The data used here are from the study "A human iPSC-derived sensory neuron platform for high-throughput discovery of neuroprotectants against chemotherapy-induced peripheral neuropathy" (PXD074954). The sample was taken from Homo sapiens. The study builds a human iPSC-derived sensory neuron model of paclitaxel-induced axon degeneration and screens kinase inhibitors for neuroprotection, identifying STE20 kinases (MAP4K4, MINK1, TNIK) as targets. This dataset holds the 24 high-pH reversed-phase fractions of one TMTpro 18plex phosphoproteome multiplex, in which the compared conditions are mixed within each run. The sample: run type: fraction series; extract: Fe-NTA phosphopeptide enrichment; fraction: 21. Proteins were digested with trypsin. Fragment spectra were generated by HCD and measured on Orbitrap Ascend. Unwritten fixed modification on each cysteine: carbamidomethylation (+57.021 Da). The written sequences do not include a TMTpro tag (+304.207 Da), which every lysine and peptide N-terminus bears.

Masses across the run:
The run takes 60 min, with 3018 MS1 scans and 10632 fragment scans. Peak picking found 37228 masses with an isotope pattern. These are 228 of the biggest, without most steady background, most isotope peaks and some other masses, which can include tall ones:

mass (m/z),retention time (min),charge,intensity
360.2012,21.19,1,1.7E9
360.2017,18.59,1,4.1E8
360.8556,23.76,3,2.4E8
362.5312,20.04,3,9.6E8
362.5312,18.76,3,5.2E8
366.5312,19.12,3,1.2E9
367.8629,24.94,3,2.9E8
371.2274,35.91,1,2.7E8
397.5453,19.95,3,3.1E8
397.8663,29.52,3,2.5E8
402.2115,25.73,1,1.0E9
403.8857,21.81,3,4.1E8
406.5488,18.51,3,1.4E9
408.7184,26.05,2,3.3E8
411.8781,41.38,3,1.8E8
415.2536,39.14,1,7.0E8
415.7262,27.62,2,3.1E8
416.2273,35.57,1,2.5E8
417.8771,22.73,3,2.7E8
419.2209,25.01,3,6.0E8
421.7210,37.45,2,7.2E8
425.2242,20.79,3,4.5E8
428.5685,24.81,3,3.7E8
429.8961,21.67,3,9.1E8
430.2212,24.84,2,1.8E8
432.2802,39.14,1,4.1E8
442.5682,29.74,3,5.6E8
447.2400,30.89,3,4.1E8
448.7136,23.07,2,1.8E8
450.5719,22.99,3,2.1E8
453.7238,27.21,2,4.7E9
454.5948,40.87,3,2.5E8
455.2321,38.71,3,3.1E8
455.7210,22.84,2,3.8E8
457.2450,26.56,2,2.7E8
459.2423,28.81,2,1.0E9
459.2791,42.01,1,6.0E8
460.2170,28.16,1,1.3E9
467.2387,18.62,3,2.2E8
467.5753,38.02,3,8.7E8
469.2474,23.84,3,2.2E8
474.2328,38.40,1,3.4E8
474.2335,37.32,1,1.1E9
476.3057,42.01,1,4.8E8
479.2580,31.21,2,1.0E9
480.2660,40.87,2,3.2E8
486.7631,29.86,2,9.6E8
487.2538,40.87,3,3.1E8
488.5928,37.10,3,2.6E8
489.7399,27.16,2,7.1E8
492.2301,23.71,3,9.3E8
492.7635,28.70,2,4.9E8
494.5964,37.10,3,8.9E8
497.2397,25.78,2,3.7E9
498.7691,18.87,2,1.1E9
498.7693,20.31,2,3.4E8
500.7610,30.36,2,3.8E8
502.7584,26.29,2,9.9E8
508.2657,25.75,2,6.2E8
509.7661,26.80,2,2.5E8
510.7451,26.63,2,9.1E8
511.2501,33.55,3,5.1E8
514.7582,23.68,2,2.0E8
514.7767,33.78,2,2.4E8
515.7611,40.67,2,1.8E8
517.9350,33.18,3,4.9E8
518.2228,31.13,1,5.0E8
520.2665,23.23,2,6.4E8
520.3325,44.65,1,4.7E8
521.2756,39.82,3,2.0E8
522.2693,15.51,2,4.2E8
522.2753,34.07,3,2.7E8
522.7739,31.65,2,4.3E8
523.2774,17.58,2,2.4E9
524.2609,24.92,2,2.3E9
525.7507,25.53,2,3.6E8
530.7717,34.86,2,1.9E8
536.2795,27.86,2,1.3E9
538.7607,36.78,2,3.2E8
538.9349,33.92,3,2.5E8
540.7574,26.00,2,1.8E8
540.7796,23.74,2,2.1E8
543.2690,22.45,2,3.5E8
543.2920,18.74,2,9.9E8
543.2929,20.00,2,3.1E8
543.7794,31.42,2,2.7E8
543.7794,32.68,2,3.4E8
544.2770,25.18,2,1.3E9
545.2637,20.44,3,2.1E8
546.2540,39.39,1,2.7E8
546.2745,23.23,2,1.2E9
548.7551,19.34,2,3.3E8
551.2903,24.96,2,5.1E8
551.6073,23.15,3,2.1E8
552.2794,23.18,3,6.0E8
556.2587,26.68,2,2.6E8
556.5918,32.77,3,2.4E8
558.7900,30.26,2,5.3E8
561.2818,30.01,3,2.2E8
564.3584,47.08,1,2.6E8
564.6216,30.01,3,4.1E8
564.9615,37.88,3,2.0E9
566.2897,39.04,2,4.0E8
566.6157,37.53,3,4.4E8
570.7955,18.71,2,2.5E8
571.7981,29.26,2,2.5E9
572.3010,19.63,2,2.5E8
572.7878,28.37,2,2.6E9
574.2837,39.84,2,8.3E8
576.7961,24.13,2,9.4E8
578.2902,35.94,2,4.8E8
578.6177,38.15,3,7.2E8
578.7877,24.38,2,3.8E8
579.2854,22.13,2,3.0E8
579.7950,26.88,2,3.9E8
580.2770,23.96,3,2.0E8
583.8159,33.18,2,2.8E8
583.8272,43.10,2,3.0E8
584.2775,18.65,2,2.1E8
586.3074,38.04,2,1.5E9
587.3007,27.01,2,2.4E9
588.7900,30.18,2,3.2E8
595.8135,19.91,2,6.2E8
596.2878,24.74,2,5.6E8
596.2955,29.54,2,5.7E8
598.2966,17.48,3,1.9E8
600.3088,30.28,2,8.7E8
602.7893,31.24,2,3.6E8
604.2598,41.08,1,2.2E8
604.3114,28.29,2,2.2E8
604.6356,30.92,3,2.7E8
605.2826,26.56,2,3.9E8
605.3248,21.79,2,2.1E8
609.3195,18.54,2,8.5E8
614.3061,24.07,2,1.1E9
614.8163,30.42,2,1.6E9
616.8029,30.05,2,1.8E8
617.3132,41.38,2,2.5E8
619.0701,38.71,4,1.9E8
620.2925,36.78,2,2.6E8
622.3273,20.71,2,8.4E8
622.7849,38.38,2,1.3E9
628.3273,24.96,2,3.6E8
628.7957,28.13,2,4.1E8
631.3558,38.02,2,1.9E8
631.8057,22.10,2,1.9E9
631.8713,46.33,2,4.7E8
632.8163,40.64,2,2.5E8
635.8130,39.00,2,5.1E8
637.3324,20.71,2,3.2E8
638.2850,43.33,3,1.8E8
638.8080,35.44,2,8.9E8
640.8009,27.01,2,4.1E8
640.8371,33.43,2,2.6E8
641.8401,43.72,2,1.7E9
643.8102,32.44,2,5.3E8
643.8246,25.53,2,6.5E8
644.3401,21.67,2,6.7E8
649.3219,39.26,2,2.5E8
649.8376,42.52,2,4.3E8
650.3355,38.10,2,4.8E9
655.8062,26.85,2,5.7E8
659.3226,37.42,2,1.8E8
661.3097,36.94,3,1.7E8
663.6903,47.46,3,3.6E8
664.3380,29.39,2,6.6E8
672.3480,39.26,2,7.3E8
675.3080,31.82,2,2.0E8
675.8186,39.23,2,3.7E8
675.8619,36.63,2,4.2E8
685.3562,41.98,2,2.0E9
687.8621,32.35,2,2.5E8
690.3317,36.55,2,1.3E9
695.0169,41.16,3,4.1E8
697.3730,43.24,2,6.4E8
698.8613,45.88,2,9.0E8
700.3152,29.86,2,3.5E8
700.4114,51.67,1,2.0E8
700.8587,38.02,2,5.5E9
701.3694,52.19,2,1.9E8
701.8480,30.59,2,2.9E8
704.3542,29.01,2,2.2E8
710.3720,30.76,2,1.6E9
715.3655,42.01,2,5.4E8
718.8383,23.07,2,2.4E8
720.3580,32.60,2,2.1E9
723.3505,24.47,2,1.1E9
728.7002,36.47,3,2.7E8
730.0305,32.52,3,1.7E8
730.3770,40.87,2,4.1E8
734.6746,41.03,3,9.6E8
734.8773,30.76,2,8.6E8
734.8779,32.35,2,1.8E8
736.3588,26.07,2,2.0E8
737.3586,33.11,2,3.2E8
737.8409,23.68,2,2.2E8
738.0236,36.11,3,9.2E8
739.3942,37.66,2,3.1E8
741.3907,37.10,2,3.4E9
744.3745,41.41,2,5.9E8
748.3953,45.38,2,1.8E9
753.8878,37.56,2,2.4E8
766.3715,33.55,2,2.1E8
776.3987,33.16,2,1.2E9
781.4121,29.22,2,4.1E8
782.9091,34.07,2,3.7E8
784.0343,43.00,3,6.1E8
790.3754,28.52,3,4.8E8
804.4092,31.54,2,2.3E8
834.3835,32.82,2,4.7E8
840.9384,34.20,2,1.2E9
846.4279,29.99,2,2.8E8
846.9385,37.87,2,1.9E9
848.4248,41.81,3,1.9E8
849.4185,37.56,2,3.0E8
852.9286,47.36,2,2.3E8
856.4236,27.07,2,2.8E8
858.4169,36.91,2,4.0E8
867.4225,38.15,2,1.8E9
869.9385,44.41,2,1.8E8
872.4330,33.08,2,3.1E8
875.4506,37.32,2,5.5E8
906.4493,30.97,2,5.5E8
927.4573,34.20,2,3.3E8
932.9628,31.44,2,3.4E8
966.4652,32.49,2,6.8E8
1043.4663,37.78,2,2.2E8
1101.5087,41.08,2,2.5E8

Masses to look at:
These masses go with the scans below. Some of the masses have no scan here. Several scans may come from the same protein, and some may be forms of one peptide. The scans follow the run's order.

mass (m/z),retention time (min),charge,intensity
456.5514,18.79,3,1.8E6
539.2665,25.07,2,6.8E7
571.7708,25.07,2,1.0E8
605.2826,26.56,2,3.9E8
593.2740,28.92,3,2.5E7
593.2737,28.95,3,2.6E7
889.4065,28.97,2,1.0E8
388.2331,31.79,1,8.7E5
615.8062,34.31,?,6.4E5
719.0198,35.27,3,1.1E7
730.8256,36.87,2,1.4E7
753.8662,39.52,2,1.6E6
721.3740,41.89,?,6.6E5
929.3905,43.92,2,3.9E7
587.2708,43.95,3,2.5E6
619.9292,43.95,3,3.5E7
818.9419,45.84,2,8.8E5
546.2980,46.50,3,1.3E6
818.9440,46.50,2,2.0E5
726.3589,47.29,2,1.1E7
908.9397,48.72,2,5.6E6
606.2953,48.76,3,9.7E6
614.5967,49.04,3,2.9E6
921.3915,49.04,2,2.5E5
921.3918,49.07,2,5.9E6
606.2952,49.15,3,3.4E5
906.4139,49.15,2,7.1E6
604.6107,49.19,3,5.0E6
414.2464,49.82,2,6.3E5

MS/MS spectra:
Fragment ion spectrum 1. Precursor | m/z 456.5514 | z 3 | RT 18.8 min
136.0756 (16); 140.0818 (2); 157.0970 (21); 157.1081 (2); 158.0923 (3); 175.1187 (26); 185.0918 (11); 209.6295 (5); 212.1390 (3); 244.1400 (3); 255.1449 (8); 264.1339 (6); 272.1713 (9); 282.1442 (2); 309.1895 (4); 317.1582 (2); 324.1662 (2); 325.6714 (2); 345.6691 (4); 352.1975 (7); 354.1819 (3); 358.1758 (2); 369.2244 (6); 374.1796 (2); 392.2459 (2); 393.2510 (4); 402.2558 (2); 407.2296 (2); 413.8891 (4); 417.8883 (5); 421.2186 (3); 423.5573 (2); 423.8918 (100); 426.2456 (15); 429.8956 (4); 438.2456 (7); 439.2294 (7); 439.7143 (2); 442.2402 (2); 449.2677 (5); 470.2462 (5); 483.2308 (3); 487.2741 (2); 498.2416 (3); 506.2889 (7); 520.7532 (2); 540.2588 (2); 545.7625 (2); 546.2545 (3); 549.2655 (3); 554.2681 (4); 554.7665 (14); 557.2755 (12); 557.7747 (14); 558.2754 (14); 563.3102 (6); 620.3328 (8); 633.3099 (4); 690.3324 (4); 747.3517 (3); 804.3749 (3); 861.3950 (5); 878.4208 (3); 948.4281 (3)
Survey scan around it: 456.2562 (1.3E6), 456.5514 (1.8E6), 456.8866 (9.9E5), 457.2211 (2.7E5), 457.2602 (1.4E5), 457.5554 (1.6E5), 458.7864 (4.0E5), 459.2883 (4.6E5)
Assigned peaks:
| m/z | ion |
|---|---|
| 136.0756 | imm Y |
| 157.1081 | y1-H2O+ |
| 158.0923 | y1-NH3+ |
| 175.1187 | y1+ |
| 209.6295 | y3++ |
| 244.1400 | y4-H3PO4++ |
| 325.6714 | y5-H3PO4++ |
| 354.1819 | y6-H3PO4++ |
| 392.2459 | b1+ |
| 423.8918 | p-H3PO4+++ |
| 439.7143 | y9-H3PO4++ |
| 449.2677 | b2+ |
| 487.2741 | y4-H3PO4+ |
| 506.2889 | b3+ |
| 563.3102 | b4+ |
| 620.3328 | b5+ |
| 878.4208 | y9-H3PO4+ |
Suggested sequence: SGGGGYS(ph)SRR (80%); SGGGGYSS(ph)RR (15%)
Too few site-determining ions to place the modification firmly.

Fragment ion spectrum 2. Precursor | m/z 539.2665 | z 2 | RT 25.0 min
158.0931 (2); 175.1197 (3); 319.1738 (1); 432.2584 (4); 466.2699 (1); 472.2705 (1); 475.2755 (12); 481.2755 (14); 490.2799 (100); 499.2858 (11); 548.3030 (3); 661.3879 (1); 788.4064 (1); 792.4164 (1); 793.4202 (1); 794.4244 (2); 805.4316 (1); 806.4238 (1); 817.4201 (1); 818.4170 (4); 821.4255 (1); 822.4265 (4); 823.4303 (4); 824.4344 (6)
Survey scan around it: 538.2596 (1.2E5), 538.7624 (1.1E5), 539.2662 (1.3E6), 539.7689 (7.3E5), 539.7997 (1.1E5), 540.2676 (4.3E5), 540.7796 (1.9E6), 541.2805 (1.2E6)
Assigned peaks:
| m/z | ion |
|---|---|
| 158.0931 | y1-NH3+ |
| 175.1197 | y1+ |
| 319.1738 | y3+ |
| 432.2584 | y4+ |
| 490.2799 | p-H3PO4++ |
| 548.3030 | b3-H3PO4+ |
| 661.3879 | b4-H3PO4+ |
| 805.4316 | b6-H3PO4+ |
Suggested sequence: S(ph)SSLGSR (35%); SSS(ph)LGSR (35%); SS(ph)SLGSR (25%)
Too few site-determining ions to place the modification firmly.

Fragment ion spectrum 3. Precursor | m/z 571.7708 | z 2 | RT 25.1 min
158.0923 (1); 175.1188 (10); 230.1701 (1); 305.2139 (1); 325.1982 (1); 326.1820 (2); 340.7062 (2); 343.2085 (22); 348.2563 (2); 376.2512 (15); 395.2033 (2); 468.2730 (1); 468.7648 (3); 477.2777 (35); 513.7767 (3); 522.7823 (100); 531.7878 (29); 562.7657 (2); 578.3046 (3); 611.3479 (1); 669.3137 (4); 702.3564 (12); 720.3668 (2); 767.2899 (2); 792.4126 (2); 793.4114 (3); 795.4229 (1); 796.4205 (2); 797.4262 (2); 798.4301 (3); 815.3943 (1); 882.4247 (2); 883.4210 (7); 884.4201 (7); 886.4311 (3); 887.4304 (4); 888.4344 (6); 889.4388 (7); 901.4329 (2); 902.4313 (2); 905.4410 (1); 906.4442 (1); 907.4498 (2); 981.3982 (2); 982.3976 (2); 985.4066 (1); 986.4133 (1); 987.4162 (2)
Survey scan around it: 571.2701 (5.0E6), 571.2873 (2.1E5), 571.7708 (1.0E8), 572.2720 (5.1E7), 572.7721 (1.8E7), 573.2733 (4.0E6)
Assigned peaks:
| m/z | ion |
|---|---|
| 158.0923 | y1-NH3+ |
| 175.1188 | y1+ |
| 305.2139 | whole tag |
| 325.1982 | y3-H2O+ |
| 326.1820 | y3-NH3+ |
| 343.2085 | y3+ |
| 348.2563 | a1+ |
| 376.2512 | b1+ |
| 522.7823 | p-H3PO4++ |
| 562.7657 | p-H2O++ |
| 669.3137 | y6-H3PO4+ |
| 702.3564 | b4-H3PO4+ |
| 767.2899 | y6+ |
Suggested sequence: APCS(ph)PAR (95%)

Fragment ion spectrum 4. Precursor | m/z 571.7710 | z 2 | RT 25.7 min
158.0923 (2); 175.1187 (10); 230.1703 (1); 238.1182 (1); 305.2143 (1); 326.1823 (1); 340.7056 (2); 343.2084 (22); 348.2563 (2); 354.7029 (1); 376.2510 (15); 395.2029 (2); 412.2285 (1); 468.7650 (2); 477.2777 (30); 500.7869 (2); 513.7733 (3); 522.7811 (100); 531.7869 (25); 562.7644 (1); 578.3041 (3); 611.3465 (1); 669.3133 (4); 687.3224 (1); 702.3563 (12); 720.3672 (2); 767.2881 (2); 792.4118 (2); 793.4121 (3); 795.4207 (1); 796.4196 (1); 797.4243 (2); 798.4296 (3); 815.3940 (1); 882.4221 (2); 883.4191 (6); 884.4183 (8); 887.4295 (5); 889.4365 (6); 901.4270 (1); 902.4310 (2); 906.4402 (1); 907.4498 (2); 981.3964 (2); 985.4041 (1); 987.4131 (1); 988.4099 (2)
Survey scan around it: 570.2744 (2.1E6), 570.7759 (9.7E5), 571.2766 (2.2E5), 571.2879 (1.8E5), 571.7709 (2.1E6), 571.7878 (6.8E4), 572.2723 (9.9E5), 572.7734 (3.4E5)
Same precursor as scan 3. Recurring here: scan 3's b1+, y1+, y3+ and y6+.
Assigned peaks:
| m/z | ion |
|---|---|
| 158.0923 | y1-NH3+ |
| 175.1187 | y1+ |
| 305.2143 | whole tag |
| 326.1823 | y3-NH3+ |
| 343.2084 | y3+ |
| 348.2563 | a1+ |
| 376.2510 | b1+ |
| 412.2285 | y4-H3PO4+ |
| 522.7811 | p-H3PO4++ |
| 562.7644 | p-H2O++ |
| 669.3133 | y6-H3PO4+ |
| 702.3563 | b4-H3PO4+ |
| 767.2881 | y6+ |
Suggested sequence: APCS(ph)PAR (95%)

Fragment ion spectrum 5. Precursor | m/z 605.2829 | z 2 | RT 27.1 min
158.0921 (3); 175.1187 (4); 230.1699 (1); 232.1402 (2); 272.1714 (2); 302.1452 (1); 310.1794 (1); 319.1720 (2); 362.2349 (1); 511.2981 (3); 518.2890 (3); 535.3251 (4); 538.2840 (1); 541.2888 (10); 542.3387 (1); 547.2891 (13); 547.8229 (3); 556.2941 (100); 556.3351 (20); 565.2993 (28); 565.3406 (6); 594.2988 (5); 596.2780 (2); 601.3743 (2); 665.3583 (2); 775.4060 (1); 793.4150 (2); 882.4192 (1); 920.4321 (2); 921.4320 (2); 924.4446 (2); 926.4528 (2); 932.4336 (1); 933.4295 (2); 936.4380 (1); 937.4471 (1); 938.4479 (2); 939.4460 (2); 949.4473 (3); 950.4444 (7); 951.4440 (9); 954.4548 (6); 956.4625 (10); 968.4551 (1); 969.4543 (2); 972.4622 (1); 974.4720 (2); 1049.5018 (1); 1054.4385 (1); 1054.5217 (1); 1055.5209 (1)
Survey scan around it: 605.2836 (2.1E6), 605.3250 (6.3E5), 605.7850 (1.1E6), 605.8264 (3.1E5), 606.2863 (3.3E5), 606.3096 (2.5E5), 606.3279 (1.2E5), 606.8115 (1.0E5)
Assigned peaks:
| m/z | ion |
|---|---|
| 158.0921 | y1-NH3+ |
| 175.1187 | y1+ |
| 232.1402 | y2+ |
| 302.1452 | y3-NH3+ |
| 319.1720 | y3+ |
| 362.2349 | b1+ |
| 518.2890 | b3-H3PO4+ |
| 556.2941 | p-H3PO4++ |
| 594.2988 | y5+ |
| 596.2780 | p-H2O++ |
| 665.3583 | b4-H3PO4+ |
| 793.4150 | b5-H3PO4+ |
Suggested sequence: GSS(ph)FQSGR (60%); GS(ph)SFQSGR (35%)
Too few site-determining ions to place the modification firmly.

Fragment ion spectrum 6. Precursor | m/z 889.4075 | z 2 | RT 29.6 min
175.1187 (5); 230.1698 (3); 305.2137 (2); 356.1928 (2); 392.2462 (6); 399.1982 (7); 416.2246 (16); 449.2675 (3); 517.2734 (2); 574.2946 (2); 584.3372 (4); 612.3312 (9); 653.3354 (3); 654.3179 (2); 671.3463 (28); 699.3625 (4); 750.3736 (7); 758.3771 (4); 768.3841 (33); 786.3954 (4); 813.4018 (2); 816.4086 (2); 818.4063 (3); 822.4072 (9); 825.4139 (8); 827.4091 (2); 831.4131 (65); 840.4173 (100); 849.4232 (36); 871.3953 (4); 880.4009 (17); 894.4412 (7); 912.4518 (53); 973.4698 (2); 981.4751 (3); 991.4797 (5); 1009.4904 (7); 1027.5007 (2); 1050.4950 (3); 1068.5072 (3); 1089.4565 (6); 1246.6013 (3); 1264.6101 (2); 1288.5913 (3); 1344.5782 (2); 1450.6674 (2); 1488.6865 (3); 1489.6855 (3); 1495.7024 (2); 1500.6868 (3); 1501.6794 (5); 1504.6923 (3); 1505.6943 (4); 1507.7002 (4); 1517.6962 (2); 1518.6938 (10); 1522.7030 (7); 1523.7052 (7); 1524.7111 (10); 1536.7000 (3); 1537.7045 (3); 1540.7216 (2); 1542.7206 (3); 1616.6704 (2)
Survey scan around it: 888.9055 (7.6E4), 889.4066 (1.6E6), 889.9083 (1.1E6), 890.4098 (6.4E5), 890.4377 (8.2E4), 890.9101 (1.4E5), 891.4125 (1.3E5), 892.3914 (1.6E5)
Assigned peaks:
| m/z | ion |
|---|---|
| 175.1187 | y1+ |
| 305.2137 | whole tag |
| 392.2462 | b1+ |
| 399.1982 | y4-NH3+ |
| 416.2246 | y4+ |
| 449.2675 | b2+ |
| 517.2734 | y5+ |
| 574.2946 | y6+ |
| 584.3372 | a3+ |
| 612.3312 | b3+ |
| 653.3354 | y7-H2O+ |
| 654.3179 | y7-NH3+ |
| 671.3463 | y7+ |
| 699.3625 | b4+ |
| 758.3771 | y8+ |
| 768.3841 | b5-H3PO4+ |
| 840.4173 | p-H3PO4++ |
| 880.4009 | p-H2O++ |
| 894.4412 | y10-H2O+ |
| 912.4518 | y10+ |
| 981.4751 | y11-H3PO4+ |
| 1009.4904 | b8-H3PO4+ |
| 1068.5072 | y12-H3PO4+ |
| 1089.4565 | b8-H2O+ |
| 1264.6101 | b11-H3PO4+ |
| 1288.5913 | y14-H3PO4+ |
| 1344.5782 | b11-H2O+ |
Suggested sequence: SGYSS(ph)PGSPGTPGSR (99%)

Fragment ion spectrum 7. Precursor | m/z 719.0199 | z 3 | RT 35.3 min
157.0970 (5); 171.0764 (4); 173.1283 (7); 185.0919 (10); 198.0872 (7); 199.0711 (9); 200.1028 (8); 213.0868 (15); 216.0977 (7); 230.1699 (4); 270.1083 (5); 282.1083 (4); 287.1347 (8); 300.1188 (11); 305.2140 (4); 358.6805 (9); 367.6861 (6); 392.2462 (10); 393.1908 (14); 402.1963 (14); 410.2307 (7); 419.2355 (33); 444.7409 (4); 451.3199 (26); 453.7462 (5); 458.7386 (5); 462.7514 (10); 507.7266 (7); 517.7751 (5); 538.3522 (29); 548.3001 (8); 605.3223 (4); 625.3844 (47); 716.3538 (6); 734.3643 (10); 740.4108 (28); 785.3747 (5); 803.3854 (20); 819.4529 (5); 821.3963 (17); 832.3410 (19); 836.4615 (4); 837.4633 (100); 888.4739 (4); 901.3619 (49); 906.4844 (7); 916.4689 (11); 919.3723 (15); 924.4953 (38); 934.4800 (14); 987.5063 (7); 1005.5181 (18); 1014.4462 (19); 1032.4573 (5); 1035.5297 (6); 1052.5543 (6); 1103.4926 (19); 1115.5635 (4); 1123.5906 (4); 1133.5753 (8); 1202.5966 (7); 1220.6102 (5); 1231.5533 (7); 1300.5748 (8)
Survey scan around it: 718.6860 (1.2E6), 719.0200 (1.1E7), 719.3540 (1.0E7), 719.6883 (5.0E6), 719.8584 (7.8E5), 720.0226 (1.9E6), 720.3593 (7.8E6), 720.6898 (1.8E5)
Assigned peaks:
| m/z | ion |
|---|---|
| 157.0970 | int SP-CO |
| 185.0919 | int SP |
| 198.0872 | int QS-H2O |
| 200.1028 | int AQ |
| 213.0868 | int PD |
| 216.0977 | int QS |
| 282.1083 | int SPD-H2O |
| 287.1347 | int AQS |
| 300.1188 | int SPD |
| 305.2140 | whole tag |
| 392.2462 | b1+ |
| 410.2307 | y5-H2O++ |
| 419.2355 | y5++ |
| 451.3199 | y1+ |
| 453.7462 | y6-H2O++ |
| 462.7514 | y6++ |
| 517.7751 | y7-H2O++ |
| 538.3522 | y2+ |
| 548.3001 | b3-H3PO4+ |
| 605.3223 | b4-H3PO4+ |
| 625.3844 | y3+ |
| 734.3643 | b5-H3PO4+ |
| 740.4108 | y4+ |
| 819.4529 | y5-H2O+ |
| 821.3963 | b6-H3PO4+ |
| 832.3410 | b5+ |
| 837.4633 | y5+ |
| 901.3619 | b6-H2O+ |
| 906.4844 | y6-H2O+ |
| 919.3723 | b6+ |
| 924.4953 | y6+ |
| 934.4800 | b7-H3PO4+ |
| 1005.5181 | b8-H3PO4+ |
| 1014.4462 | b7-H2O+ |
| 1032.4573 | b7+ |
| 1035.5297 | y7-NH3+ |
| 1052.5543 | y7+ |
| 1103.4926 | b8+ |
| 1123.5906 | y8+ |
| 1133.5753 | b9-H3PO4+ |
| 1220.6102 | b10-H3PO4+ |
| 1231.5533 | b9+ |
| 1300.5748 | b10-H2O+ |
Suggested sequence: SSS(ph)GESLAQSPDSSK (50%); SS(ph)SGESLAQSPDSSK (45%)
Too few site-determining ions to place the modification firmly.

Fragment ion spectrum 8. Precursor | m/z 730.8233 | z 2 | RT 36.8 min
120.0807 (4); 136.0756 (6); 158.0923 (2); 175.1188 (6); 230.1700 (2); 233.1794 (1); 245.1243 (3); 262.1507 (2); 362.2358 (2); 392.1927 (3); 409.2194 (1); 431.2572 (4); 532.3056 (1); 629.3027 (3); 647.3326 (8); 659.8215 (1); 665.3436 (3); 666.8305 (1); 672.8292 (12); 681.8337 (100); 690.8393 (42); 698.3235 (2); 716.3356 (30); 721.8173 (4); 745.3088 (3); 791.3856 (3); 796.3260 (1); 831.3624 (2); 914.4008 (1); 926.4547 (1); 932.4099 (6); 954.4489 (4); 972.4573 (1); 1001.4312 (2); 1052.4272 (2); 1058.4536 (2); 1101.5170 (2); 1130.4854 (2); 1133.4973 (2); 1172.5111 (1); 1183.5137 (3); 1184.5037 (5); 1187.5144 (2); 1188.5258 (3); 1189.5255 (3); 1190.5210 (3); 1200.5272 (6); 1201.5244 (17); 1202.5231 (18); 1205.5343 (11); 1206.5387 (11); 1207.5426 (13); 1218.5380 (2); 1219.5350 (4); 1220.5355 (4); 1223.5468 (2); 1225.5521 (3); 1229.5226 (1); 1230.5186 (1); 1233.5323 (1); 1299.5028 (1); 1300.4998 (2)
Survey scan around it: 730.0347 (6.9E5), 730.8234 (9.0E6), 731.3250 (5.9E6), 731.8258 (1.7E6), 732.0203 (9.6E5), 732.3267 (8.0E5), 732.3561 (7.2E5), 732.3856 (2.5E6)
Assigned peaks:
| m/z | ion |
|---|---|
| 120.0807 | imm F |
| 136.0756 | imm Y |
| 158.0923 | y1-NH3+ |
| 175.1188 | y1+ |
| 245.1243 | y2-NH3+ |
| 262.1507 | y2+ |
| 362.2358 | b1+ |
| 392.1927 | y3-NH3+ |
| 409.2194 | y3+ |
| 431.2572 | b2-H3PO4+ |
| 532.3056 | b3-H3PO4+ |
| 629.3027 | y5+ |
| 647.3326 | b4-H3PO4+ |
| 681.8337 | p-H3PO4++ |
| 698.3235 | y6-H2O+ |
| 716.3356 | y6+ |
| 721.8173 | p-H2O++ |
| 745.3088 | b4+ |
| 791.3856 | b6-H3PO4+ |
| 831.3624 | y7+ |
| 914.4008 | y8-H2O+ |
| 932.4099 | y8+ |
| 954.4489 | b7-H3PO4+ |
| 1001.4312 | y9-H3PO4+ |
| 1052.4272 | b7+ |
| 1101.5170 | b8-H3PO4+ |
Suggested sequence: GS(ph)TDSGYFSR (98%)

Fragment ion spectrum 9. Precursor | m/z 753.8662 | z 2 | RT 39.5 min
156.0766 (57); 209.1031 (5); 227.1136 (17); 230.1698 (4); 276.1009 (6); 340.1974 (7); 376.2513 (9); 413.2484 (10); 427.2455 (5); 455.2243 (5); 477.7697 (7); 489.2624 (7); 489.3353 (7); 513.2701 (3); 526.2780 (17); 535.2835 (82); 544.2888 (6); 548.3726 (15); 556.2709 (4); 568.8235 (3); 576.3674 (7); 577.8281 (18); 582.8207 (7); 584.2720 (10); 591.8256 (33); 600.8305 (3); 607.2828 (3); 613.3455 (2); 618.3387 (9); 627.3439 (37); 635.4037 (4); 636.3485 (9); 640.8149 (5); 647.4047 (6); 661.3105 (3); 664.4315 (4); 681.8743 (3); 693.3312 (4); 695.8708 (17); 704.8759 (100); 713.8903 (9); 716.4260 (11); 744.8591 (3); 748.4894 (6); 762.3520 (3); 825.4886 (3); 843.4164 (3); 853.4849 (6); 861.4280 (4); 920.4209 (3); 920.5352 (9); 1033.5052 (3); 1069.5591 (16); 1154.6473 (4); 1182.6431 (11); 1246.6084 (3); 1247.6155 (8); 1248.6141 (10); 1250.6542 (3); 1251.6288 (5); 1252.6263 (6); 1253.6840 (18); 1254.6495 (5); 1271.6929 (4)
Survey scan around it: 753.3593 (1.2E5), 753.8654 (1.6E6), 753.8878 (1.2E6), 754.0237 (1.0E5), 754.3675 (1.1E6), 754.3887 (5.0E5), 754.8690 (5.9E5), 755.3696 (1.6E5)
Assigned peaks:
| m/z | ion |
|---|---|
| 156.0766 | y1+ |
| 209.1031 | y2-H2O+ |
| 227.1136 | y2+ |
| 340.1974 | y3+ |
| 376.2513 | b1+ |
| 427.2455 | b6-H3PO4++ |
| 455.2243 | y4+ |
| 477.7697 | b7-H3PO4++ |
| 489.3353 | b2+ |
| 535.2835 | b8-H3PO4++ |
| 548.3726 | a3+ |
| 556.2709 | y5+ |
| 576.3674 | b3+ |
| 584.2720 | b8++ |
| 591.8256 | b9-H3PO4++ |
| 627.3439 | b10-H3PO4++ |
| 640.8149 | b9++ |
| 647.4047 | b4+ |
| 693.3312 | y6+ |
| 704.8759 | p-H3PO4++ |
| 716.4260 | b5-H3PO4+ |
| 744.8591 | p-H2O++ |
| 762.3520 | y7-H3PO4+ |
| 853.4849 | b6-H3PO4+ |
| 920.4209 | y9-H3PO4+ |
| 1033.5052 | y10-H3PO4+ |
| 1069.5591 | b8-H3PO4+ |
| 1182.6431 | b9-H3PO4+ |
| 1253.6840 | b10-H3PO4+ |
Suggested sequence: ALSAS(ph)HTDLAH (99%)

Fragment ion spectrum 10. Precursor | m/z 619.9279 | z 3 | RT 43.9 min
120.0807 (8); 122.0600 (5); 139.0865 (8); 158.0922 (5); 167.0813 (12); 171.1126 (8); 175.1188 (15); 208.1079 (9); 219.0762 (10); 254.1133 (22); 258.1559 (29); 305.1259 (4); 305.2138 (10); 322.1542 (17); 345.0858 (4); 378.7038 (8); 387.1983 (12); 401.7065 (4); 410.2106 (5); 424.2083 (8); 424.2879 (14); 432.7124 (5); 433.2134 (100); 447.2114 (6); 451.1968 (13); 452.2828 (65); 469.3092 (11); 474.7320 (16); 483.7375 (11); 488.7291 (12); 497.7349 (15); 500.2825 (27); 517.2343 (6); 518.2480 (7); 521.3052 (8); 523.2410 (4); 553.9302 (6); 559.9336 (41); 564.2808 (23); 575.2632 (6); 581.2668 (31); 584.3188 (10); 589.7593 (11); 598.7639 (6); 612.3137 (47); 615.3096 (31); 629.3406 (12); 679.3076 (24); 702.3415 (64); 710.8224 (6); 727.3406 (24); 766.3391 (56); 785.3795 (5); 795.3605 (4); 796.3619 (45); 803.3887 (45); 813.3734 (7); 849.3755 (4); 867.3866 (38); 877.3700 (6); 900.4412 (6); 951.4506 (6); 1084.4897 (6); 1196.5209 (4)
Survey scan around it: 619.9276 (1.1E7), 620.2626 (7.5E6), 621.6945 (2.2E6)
Assigned peaks:
| m/z | ion |
|---|---|
| 120.0807 | imm F |
| 158.0922 | y1-NH3+ |
| 175.1188 | y1+ |
| 258.1559 | y2-CH4SO+ |
| 305.1259 | y2-NH3+ |
| 305.2138 | whole tag |
| 322.1542 | y2+ |
| 387.1983 | y3-CH4SO+ |
| 424.2879 | a1+ |
| 451.1968 | y3+ |
| 452.2828 | b1+ |
| 500.2825 | y4-CH4SO+ |
| 517.2343 | y9-H3PO4++ |
| 564.2808 | y4+ |
| 584.3188 | a2+ |
| 612.3137 | b2+ |
| 615.3096 | y5-CH4SO+ |
| 679.3076 | y5+ |
| 702.3415 | y6-CH4SO+ |
| 727.3406 | b3+ |
| 766.3391 | y6+ |
| 796.3619 | b4-H3PO4+ |
| 803.3887 | y7-CH4SO+ |
| 849.3755 | y7-H2O+ |
| 867.3866 | y7+ |
| 900.4412 | y8-CH4SO+ |
| 1196.5209 | b8-H3PO4+ |
Suggested sequence: FCDS(ph)PTSDLEM(ox)R (99%)

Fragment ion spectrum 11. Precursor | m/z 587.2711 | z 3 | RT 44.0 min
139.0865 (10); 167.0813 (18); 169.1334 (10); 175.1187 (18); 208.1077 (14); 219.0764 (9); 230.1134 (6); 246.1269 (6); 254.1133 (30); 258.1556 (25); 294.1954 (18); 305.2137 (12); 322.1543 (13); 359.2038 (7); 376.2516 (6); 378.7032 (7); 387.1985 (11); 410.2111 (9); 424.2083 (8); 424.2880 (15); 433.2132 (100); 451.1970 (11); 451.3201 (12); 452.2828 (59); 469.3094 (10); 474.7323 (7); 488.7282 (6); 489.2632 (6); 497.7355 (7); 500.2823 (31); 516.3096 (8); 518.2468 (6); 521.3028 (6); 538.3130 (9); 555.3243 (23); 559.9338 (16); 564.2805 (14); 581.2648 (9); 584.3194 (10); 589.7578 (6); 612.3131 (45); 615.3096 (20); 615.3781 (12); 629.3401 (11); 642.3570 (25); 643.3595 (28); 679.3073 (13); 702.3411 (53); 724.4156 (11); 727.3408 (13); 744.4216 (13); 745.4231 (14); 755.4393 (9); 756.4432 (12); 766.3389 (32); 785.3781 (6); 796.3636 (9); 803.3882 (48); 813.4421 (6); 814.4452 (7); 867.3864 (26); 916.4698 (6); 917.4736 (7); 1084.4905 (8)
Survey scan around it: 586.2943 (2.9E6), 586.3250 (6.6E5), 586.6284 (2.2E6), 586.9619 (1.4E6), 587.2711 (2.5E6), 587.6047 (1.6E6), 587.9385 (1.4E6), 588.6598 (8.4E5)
Compared with scan 10, the neutral mass is about 97.97 Da lighter. Shared peaks include scan 10's b3+, y1+, y2+, y3+, y4+, y5+, y6+ and y7+.
Assigned peaks:
| m/z | ion |
|---|---|
| 175.1187 | y1+ |
| 258.1556 | y2-CH4SO+ |
| 305.2137 | whole tag |
| 322.1543 | y2+ |
| 387.1985 | y3-CH4SO+ |
| 424.2880 | a1+ |
| 451.1970 | y3+ |
| 452.2828 | b1+ |
| 500.2823 | y4-CH4SO+ |
| 564.2805 | y4+ |
| 581.2648 | p-H2O+++ |
| 584.3194 | a2+ |
| 612.3131 | b2+ |
| 615.3096 | y5-CH4SO+ |
| 679.3073 | y5+ |
| 702.3411 | y6-CH4SO+ |
| 727.3408 | b3+ |
| 766.3389 | y6+ |
| 796.3636 | b4+ |
| 803.3882 | y7-CH4SO+ |
| 867.3864 | y7+ |
| 1084.4905 | y10-CH4SO+ |
Suggested sequence: FCDS(-h2o)PTSDLEM(ox)R (85%)

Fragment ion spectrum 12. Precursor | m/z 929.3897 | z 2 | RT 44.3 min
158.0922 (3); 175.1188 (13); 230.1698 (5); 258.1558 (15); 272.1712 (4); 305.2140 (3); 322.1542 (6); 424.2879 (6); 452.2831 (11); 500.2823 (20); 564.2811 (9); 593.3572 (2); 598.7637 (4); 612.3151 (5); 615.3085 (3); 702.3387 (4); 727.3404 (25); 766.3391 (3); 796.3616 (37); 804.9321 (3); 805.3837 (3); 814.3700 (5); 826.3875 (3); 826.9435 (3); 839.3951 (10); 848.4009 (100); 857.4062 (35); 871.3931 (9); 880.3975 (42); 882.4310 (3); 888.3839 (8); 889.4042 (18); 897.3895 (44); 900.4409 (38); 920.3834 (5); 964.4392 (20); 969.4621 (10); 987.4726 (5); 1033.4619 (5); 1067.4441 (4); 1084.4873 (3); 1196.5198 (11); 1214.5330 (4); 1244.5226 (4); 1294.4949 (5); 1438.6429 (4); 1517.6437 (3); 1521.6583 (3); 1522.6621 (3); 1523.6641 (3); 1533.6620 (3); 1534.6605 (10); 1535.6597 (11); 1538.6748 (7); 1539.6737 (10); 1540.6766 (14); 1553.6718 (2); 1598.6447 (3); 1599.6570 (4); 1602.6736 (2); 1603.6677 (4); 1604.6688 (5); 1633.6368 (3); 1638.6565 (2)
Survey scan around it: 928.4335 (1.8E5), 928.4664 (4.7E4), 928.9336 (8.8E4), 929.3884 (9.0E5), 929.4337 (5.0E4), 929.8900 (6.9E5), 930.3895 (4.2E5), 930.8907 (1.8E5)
The same neutral mass as scan 10, at another charge and at about the same time. Shared peaks include that scan's b1+, b2+, b3+, y1+, y2+, y4+ and y6+.
Assigned peaks:
| m/z | ion |
|---|---|
| 158.0922 | y1-NH3+ |
| 175.1188 | y1+ |
| 258.1558 | y2-CH4SO+ |
| 305.2140 | whole tag |
| 322.1542 | y2+ |
| 424.2879 | a1+ |
| 452.2831 | b1+ |
| 500.2823 | y4-CH4SO+ |
| 564.2811 | y4+ |
| 612.3151 | b2+ |
| 615.3085 | y5-CH4SO+ |
| 702.3387 | y6-CH4SO+ |
| 727.3404 | b3+ |
| 766.3391 | y6+ |
| 796.3616 | b4-H3PO4+ |
| 880.3975 | p-H3PO4++ |
| 897.3895 | p-CH4SO++ |
| 900.4409 | y8-CH4SO+ |
| 920.3834 | p-H2O++ |
| 964.4392 | y8+ |
| 1033.4619 | y9-H3PO4+ |
| 1067.4441 | y9-CH4SO+ |
| 1196.5198 | b8-H3PO4+ |
| 1294.4949 | b8+ |
| 1438.6429 | b10-H3PO4+ |
Suggested sequence: FCDS(ph)PTSDLEM(ox)R (98%)

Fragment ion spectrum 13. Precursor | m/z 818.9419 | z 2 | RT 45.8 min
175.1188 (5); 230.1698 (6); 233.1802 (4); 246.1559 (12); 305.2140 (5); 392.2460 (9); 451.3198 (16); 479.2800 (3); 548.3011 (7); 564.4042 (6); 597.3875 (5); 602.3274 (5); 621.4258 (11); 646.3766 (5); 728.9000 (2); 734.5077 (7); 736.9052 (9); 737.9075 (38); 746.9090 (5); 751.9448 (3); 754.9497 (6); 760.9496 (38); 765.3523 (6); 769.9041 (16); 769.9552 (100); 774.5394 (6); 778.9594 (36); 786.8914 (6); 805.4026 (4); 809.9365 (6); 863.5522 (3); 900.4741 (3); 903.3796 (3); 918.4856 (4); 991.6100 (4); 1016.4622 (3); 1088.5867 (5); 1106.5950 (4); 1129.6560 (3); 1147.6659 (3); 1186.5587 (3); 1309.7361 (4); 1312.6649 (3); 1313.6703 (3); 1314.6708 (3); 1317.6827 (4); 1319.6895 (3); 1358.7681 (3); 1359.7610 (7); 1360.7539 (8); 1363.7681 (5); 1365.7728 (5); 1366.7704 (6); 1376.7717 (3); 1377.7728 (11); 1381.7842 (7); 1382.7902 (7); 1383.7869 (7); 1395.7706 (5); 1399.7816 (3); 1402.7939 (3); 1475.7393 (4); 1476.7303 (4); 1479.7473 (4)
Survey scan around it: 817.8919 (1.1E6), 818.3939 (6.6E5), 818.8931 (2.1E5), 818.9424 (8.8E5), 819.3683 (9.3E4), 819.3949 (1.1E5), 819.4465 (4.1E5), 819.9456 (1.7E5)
Assigned peaks:
| m/z | ion |
|---|---|
| 305.2140 | whole tag |
| 392.2460 | b1+ |
| 451.3198 | y1+ |
| 479.2800 | b2+ |
| 548.3011 | b3-H3PO4+ |
| 564.4042 | y2+ |
| 621.4258 | y3+ |
| 734.5077 | y4+ |
| 769.9552 | p-H3PO4++ |
| 805.4026 | b5-H3PO4+ |
| 809.9365 | p-H2O++ |
| 863.5522 | y5+ |
| 903.3796 | b5+ |
| 918.4856 | b6-H3PO4+ |
| 991.6100 | y6+ |
| 1016.4622 | b6+ |
| 1088.5867 | b8-H3PO4+ |
| 1147.6659 | y8-H3PO4+ |
| 1186.5587 | b8+ |
Suggested sequence: SSS(ph)QELGLK (95%)

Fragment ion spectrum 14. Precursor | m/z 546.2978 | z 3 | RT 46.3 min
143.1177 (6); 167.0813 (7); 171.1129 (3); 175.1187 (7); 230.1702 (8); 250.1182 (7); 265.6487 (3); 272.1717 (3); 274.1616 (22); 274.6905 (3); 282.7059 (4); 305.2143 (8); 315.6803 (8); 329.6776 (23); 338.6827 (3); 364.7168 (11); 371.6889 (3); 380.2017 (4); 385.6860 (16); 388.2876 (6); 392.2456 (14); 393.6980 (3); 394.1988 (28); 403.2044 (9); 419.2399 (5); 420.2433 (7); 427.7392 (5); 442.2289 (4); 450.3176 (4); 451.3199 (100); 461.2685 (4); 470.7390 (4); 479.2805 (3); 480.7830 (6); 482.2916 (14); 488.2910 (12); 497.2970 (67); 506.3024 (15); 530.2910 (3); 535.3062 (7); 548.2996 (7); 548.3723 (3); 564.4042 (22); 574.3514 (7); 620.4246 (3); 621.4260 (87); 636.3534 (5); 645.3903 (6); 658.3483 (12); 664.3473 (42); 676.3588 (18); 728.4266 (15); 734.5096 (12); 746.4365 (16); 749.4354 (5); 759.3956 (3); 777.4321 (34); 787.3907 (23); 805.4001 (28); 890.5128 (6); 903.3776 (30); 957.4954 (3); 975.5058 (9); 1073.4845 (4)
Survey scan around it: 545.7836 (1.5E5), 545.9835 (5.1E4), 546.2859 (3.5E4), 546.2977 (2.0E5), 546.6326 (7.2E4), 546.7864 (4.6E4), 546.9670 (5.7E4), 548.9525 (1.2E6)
The same neutral mass as scan 13, at another charge and at about the same time. Recurring here: scan 13's b1+, b2+, b5+, y1+, y2+, y3+ and y4+.
Assigned peaks:
| m/z | ion |
|---|---|
| 282.7059 | y2++ |
| 305.2143 | whole tag |
| 392.2456 | b1+ |
| 451.3199 | y1+ |
| 461.2685 | b2-H2O+ |
| 479.2805 | b2+ |
| 548.2996 | b3-H3PO4+ |
| 564.4042 | y2+ |
| 621.4260 | y3+ |
| 676.3588 | b4-H3PO4+ |
| 734.5096 | y4+ |
| 805.4001 | b5-H3PO4+ |
| 903.3776 | b5+ |
| 975.5058 | b7-H3PO4+ |
| 1073.4845 | b7+ |
Suggested sequence: SSS(ph)QELGLK (90%); SS(ph)SQELGLK (5%)
Too few site-determining ions to place the modification firmly.

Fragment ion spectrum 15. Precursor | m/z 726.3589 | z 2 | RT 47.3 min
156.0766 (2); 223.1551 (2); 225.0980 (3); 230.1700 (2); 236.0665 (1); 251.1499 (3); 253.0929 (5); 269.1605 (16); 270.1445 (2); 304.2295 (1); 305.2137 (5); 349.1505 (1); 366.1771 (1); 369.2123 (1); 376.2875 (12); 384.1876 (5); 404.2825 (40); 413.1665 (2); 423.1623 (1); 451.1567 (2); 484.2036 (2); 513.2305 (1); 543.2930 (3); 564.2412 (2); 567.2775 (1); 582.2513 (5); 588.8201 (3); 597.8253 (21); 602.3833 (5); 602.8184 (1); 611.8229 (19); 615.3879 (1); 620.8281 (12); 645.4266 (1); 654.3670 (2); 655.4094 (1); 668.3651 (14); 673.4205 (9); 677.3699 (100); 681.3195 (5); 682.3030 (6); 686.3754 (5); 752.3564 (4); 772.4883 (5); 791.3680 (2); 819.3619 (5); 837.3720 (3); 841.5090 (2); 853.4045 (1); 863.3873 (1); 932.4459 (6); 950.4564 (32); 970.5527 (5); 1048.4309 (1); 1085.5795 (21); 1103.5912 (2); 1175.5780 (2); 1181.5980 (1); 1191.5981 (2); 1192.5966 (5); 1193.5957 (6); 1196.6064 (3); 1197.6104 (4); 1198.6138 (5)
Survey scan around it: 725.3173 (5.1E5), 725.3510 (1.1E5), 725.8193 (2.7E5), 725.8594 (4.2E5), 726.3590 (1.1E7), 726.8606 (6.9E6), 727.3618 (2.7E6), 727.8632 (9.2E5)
Assigned peaks:
| m/z | ion |
|---|---|
| 225.0980 | int DH-CO |
| 251.1499 | y2-H2O+ |
| 253.0929 | int DH |
| 269.1605 | y2+ |
| 270.1445 | int PTA |
| 305.2137 | whole tag |
| 366.1771 | y3-H2O+ |
| 369.2123 | int PTAV |
| 376.2875 | a1+ |
| 384.1876 | y3+ |
| 404.2825 | b1+ |
| 513.2305 | y4+ |
| 582.2513 | y5-H3PO4+ |
| 602.3833 | b3+ |
| 611.8229 | b9-H3PO4++ |
| 645.4266 | a4+ |
| 655.4094 | b4-H2O+ |
| 673.4205 | b4+ |
| 677.3699 | p-H3PO4++ |
| 681.3195 | y6-H3PO4+ |
| 752.3564 | y7-H3PO4+ |
| 772.4883 | b5+ |
| 841.5090 | b6-H3PO4+ |
| 853.4045 | y8-H3PO4+ |
| 950.4564 | y9-H3PO4+ |
| 970.5527 | b7-H3PO4+ |
| 1048.4309 | y9+ |
| 1085.5795 | b8-H3PO4+ |
Suggested sequence: VPTAVS(ph)EDHL (99%)

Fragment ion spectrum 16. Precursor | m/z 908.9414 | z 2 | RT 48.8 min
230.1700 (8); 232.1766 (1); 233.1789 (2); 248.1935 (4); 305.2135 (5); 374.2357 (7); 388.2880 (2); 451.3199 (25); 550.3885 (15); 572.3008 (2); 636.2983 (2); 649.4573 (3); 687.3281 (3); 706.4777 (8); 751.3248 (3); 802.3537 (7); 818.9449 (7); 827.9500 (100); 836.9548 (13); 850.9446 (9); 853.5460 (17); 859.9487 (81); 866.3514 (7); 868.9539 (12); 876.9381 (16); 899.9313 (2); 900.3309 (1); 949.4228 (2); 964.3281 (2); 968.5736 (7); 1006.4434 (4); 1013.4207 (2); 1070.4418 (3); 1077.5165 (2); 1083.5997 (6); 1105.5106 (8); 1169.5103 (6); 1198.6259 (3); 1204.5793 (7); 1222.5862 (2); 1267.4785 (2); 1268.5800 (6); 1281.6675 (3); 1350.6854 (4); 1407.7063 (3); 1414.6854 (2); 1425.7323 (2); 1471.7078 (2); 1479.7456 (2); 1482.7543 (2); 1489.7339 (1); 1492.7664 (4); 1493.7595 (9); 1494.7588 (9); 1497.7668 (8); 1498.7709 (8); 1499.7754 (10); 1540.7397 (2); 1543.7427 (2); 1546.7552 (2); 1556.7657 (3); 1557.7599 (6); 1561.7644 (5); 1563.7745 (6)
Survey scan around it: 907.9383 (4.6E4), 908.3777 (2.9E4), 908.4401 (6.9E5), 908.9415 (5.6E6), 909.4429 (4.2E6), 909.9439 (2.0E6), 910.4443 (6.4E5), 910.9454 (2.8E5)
Assigned peaks:
| m/z | ion |
|---|---|
| 305.2135 | whole tag |
| 451.3199 | y1+ |
| 550.3885 | y2+ |
| 636.2983 | b3-H3PO4+ |
| 649.4573 | y3+ |
| 706.4777 | y4+ |
| 751.3248 | b4-H3PO4+ |
| 853.5460 | y5+ |
| 859.9487 | p-H3PO4++ |
| 866.3514 | b5-H3PO4+ |
| 876.9381 | p-CH4SO++ |
| 899.9313 | p-H2O++ |
| 900.3309 | b5-CH4SO+ |
| 964.3281 | b5+ |
| 968.5736 | y6+ |
| 1013.4207 | b6-H3PO4+ |
| 1070.4418 | b7-H3PO4+ |
| 1083.5997 | y7+ |
| 1169.5103 | b8-H3PO4+ |
| 1198.6259 | y8+ |
| 1267.4785 | b8+ |
| 1268.5800 | b9-H3PO4+ |
| 1281.6675 | y9-CH4SO+ |
Suggested sequence: S(ph)M(ox)DDDFGVVK (99%)

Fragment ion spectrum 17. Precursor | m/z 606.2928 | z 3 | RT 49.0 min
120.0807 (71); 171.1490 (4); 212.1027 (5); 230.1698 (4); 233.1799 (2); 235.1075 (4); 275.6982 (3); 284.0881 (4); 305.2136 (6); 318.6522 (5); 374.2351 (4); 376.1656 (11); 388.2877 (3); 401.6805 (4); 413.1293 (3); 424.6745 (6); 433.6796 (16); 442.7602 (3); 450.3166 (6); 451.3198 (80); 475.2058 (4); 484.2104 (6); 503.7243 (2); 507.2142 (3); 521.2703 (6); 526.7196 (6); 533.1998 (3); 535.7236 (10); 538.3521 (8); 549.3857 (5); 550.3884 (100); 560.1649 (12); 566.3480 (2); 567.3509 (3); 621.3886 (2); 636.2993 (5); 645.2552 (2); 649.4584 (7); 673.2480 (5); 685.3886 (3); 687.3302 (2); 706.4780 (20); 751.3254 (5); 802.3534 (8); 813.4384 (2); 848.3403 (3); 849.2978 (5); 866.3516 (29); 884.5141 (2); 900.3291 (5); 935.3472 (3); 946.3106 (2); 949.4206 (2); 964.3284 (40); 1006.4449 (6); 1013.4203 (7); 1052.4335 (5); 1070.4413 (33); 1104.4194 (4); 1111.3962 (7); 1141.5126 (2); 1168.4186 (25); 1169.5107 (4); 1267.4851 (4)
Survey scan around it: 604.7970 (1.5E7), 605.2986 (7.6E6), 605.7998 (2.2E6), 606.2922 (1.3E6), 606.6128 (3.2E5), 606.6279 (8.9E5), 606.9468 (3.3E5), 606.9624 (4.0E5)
Same neutral mass as scan 16, at another charge and at about the same time. Recurring here: scan 16's b5+, b8+, y1+, y2+, y3+ and y4+.
Assigned peaks:
| m/z | ion |
|---|---|
| 120.0807 | imm F |
| 275.6982 | y2++ |
| 305.2136 | whole tag |
| 451.3198 | y1+ |
| 521.2703 | b2-H3PO4+ |
| 550.3884 | y2+ |
| 636.2993 | b3-H3PO4+ |
| 649.4584 | y3+ |
| 706.4780 | y4+ |
| 751.3254 | b4-H3PO4+ |
| 849.2978 | b4+ |
| 866.3516 | b5-H3PO4+ |
| 900.3291 | b5-CH4SO+ |
| 946.3106 | b5-H2O+ |
| 964.3284 | b5+ |
| 1013.4203 | b6-H3PO4+ |
| 1070.4413 | b7-H3PO4+ |
| 1104.4194 | b7-CH4SO+ |
| 1111.3962 | b6+ |
| 1168.4186 | b7+ |
| 1169.5107 | b8-H3PO4+ |
| 1267.4851 | b8+ |
Suggested sequence: S(ph)M(ox)DDDFGVVK (99%)

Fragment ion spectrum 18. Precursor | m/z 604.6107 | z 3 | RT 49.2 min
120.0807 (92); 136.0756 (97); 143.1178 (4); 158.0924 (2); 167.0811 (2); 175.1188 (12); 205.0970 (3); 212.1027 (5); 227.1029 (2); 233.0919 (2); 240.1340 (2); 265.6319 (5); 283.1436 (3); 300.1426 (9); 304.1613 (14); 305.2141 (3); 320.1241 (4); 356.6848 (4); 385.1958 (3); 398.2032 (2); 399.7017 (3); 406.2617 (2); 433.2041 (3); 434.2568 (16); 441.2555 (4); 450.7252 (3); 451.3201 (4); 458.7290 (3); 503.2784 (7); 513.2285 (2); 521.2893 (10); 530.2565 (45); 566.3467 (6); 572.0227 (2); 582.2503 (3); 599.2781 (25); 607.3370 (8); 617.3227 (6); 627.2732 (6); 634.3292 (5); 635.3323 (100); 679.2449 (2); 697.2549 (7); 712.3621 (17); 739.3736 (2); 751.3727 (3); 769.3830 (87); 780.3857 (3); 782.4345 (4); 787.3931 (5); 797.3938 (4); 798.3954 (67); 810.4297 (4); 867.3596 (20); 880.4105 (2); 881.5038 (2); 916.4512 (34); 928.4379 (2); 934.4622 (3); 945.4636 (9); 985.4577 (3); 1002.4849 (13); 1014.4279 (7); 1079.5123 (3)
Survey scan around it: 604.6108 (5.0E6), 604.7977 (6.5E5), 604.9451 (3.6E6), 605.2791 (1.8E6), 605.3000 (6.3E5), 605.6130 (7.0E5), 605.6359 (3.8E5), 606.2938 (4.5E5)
Assigned peaks:
| m/z | ion |
|---|---|
| 120.0807 | imm F |
| 136.0756 | imm Y |
| 158.0924 | y1-NH3+ |
| 175.1188 | y1+ |
| 205.0970 | int FG |
| 227.1029 | int PE |
| 265.6319 | y4++ |
| 300.1426 | y5-H3PO4++ |
| 304.1613 | y2+ |
| 305.2141 | whole tag |
| 356.6848 | y6-H3PO4++ |
| 385.1958 | y7-H3PO4++ |
| 406.2617 | a1+ |
| 433.2041 | y3+ |
| 434.2568 | b1+ |
| 458.7290 | y8-H3PO4++ |
| 503.2784 | b2-H2O+ |
| 513.2285 | y4-NH3+ |
| 521.2893 | b2+ |
| 530.2565 | y4+ |
| 599.2781 | y5-H3PO4+ |
| 607.3370 | a3+ |
| 617.3227 | b3-H2O+ |
| 635.3323 | b3+ |
| 679.2449 | y5-H2O+ |
| 697.2549 | y5+ |
| 712.3621 | y6-H3PO4+ |
| 769.3830 | y7-H3PO4+ |
| 780.3857 | b4-H2O+ |
| 798.3954 | b4+ |
| 867.3596 | y7+ |
| 916.4512 | y8-H3PO4+ |
| 928.4379 | b5-NH3+ |
| 945.4636 | b5+ |
| 985.4577 | b6-NH3+ |
| 1002.4849 | b6+ |
| 1014.4279 | y8+ |
| 1079.5123 | y9-H3PO4+ |
Suggested sequence: ESNYFGLS(ph)PEER (99%)

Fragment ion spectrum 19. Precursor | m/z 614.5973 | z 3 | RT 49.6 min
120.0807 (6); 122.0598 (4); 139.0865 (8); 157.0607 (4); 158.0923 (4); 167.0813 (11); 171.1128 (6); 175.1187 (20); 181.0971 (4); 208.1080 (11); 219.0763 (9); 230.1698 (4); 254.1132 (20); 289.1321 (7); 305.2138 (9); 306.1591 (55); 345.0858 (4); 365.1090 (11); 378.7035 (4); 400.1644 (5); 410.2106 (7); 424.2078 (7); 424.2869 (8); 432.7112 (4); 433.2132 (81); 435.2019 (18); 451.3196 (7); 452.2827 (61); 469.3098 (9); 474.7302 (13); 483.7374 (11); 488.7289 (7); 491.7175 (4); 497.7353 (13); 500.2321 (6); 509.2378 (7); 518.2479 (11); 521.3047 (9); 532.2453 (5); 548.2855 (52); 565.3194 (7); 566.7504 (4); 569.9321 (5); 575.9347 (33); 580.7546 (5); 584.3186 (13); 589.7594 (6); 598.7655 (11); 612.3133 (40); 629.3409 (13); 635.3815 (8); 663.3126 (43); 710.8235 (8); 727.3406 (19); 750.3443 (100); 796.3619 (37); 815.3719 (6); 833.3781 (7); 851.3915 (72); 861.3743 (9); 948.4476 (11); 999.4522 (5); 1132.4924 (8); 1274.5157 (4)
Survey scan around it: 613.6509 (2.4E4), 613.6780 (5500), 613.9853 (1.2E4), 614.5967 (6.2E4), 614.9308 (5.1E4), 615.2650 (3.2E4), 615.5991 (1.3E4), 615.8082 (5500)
Relative to scan 10, the neutral mass is about 15.99 Da lighter. The peaks in common include that scan's b1+, b2+, b3+ and y1+. Shifted by that mass: scan 10's y2+ to 306.1591, y3+ to 435.2019, y4+ to 548.2855, y5+ to 663.3126, y6+ to 750.3443.
Assigned peaks:
| m/z | ion |
|---|---|
| 120.0807 | imm F |
| 158.0923 | y1-NH3+ |
| 175.1187 | y1+ |
| 289.1321 | y2-NH3+ |
| 305.2138 | whole tag |
| 306.1591 | y2+ |
| 424.2869 | a1+ |
| 435.2019 | y3+ |
| 452.2827 | b1+ |
| 474.7302 | y8++ |
| 509.2378 | y9-H3PO4++ |
| 548.2855 | y4+ |
| 566.7504 | y10-H3PO4++ |
| 584.3186 | a2+ |
| 612.3133 | b2+ |
| 663.3126 | y5+ |
| 727.3406 | b3+ |
| 750.3443 | y6+ |
| 796.3619 | b4-H3PO4+ |
| 833.3781 | y7-H2O+ |
| 851.3915 | y7+ |
| 948.4476 | y8+ |
| 1132.4924 | y10-H3PO4+ |
Suggested sequence: FCDS(ph)PTSDLEMR (99%)

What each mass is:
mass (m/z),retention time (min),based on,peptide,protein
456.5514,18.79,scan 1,SGGGGYS(ph)SRR (site uncertain),SRSF6
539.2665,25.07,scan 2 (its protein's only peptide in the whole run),S(ph)SSLGSR (site uncertain),CDC42BPB (rests on one peptide)
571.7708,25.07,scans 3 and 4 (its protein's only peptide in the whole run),APCS(ph)PAR,ZKSCAN4 (rests on one peptide)
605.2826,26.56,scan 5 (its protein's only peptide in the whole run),GSS(ph)FQSGR (site uncertain),EXOC2 (rests on one peptide)
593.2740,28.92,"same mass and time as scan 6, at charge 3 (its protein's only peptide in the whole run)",SGYSS(ph)PGSPGTPGSR,MAPT (rests on one peptide)
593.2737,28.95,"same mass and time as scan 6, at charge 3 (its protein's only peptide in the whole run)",SGYSS(ph)PGSPGTPGSR,MAPT (rests on one peptide)
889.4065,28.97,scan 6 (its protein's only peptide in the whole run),SGYSS(ph)PGSPGTPGSR,MAPT (rests on one peptide)
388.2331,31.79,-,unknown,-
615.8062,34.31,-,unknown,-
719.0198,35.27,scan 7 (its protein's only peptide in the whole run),SSS(ph)GESLAQSPDSSK (site uncertain),CCSER2 (rests on one peptide)
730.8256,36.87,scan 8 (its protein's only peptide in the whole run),GS(ph)TDSGYFSR,HIVEP2 (or a close relative) (rests on one peptide)
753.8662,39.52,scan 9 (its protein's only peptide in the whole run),ALSAS(ph)HTDLAH,KLC1 (or a close relative) (rests on one peptide)
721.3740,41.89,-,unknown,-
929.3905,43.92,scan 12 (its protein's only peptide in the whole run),FCDS(ph)PTSDLEM(ox)R,ZNF609 (rests on one peptide)
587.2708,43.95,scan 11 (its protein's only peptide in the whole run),FCDS(-h2o)PTSDLEM(ox)R,ZNF609 (rests on one peptide)
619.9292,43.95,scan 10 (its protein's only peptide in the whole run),FCDS(ph)PTSDLEM(ox)R,ZNF609 (rests on one peptide)
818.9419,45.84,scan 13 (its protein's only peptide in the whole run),SSS(ph)QELGLK,SPARCL1 (rests on one peptide)
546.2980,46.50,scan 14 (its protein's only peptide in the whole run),SSS(ph)QELGLK (site uncertain),SPARCL1 (rests on one peptide)
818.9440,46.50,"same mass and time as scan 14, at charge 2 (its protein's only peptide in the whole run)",SSS(ph)QELGLK (site uncertain),SPARCL1 (rests on one peptide)
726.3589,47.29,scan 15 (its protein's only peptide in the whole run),VPTAVS(ph)EDHL,FLVCR2 (rests on one peptide)
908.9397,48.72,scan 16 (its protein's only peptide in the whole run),S(ph)M(ox)DDDFGVVK,DVL3 (rests on one peptide)
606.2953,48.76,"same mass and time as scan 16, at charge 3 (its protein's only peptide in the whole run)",S(ph)M(ox)DDDFGVVK,DVL3 (rests on one peptide)
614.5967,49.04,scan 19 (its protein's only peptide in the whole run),FCDS(ph)PTSDLEMR,ZNF609 (rests on one peptide)
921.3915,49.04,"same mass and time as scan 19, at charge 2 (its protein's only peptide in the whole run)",FCDS(ph)PTSDLEMR,ZNF609 (rests on one peptide)
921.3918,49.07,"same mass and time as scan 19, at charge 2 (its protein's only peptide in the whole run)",FCDS(ph)PTSDLEMR,ZNF609 (rests on one peptide)
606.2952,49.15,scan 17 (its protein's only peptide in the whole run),S(ph)M(ox)DDDFGVVK,DVL3 (rests on one peptide)
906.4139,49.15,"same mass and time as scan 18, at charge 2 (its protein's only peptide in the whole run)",ESNYFGLS(ph)PEER,OTUD4 (rests on one peptide)
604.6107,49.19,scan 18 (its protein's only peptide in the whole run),ESNYFGLS(ph)PEER,OTUD4 (rests on one peptide)
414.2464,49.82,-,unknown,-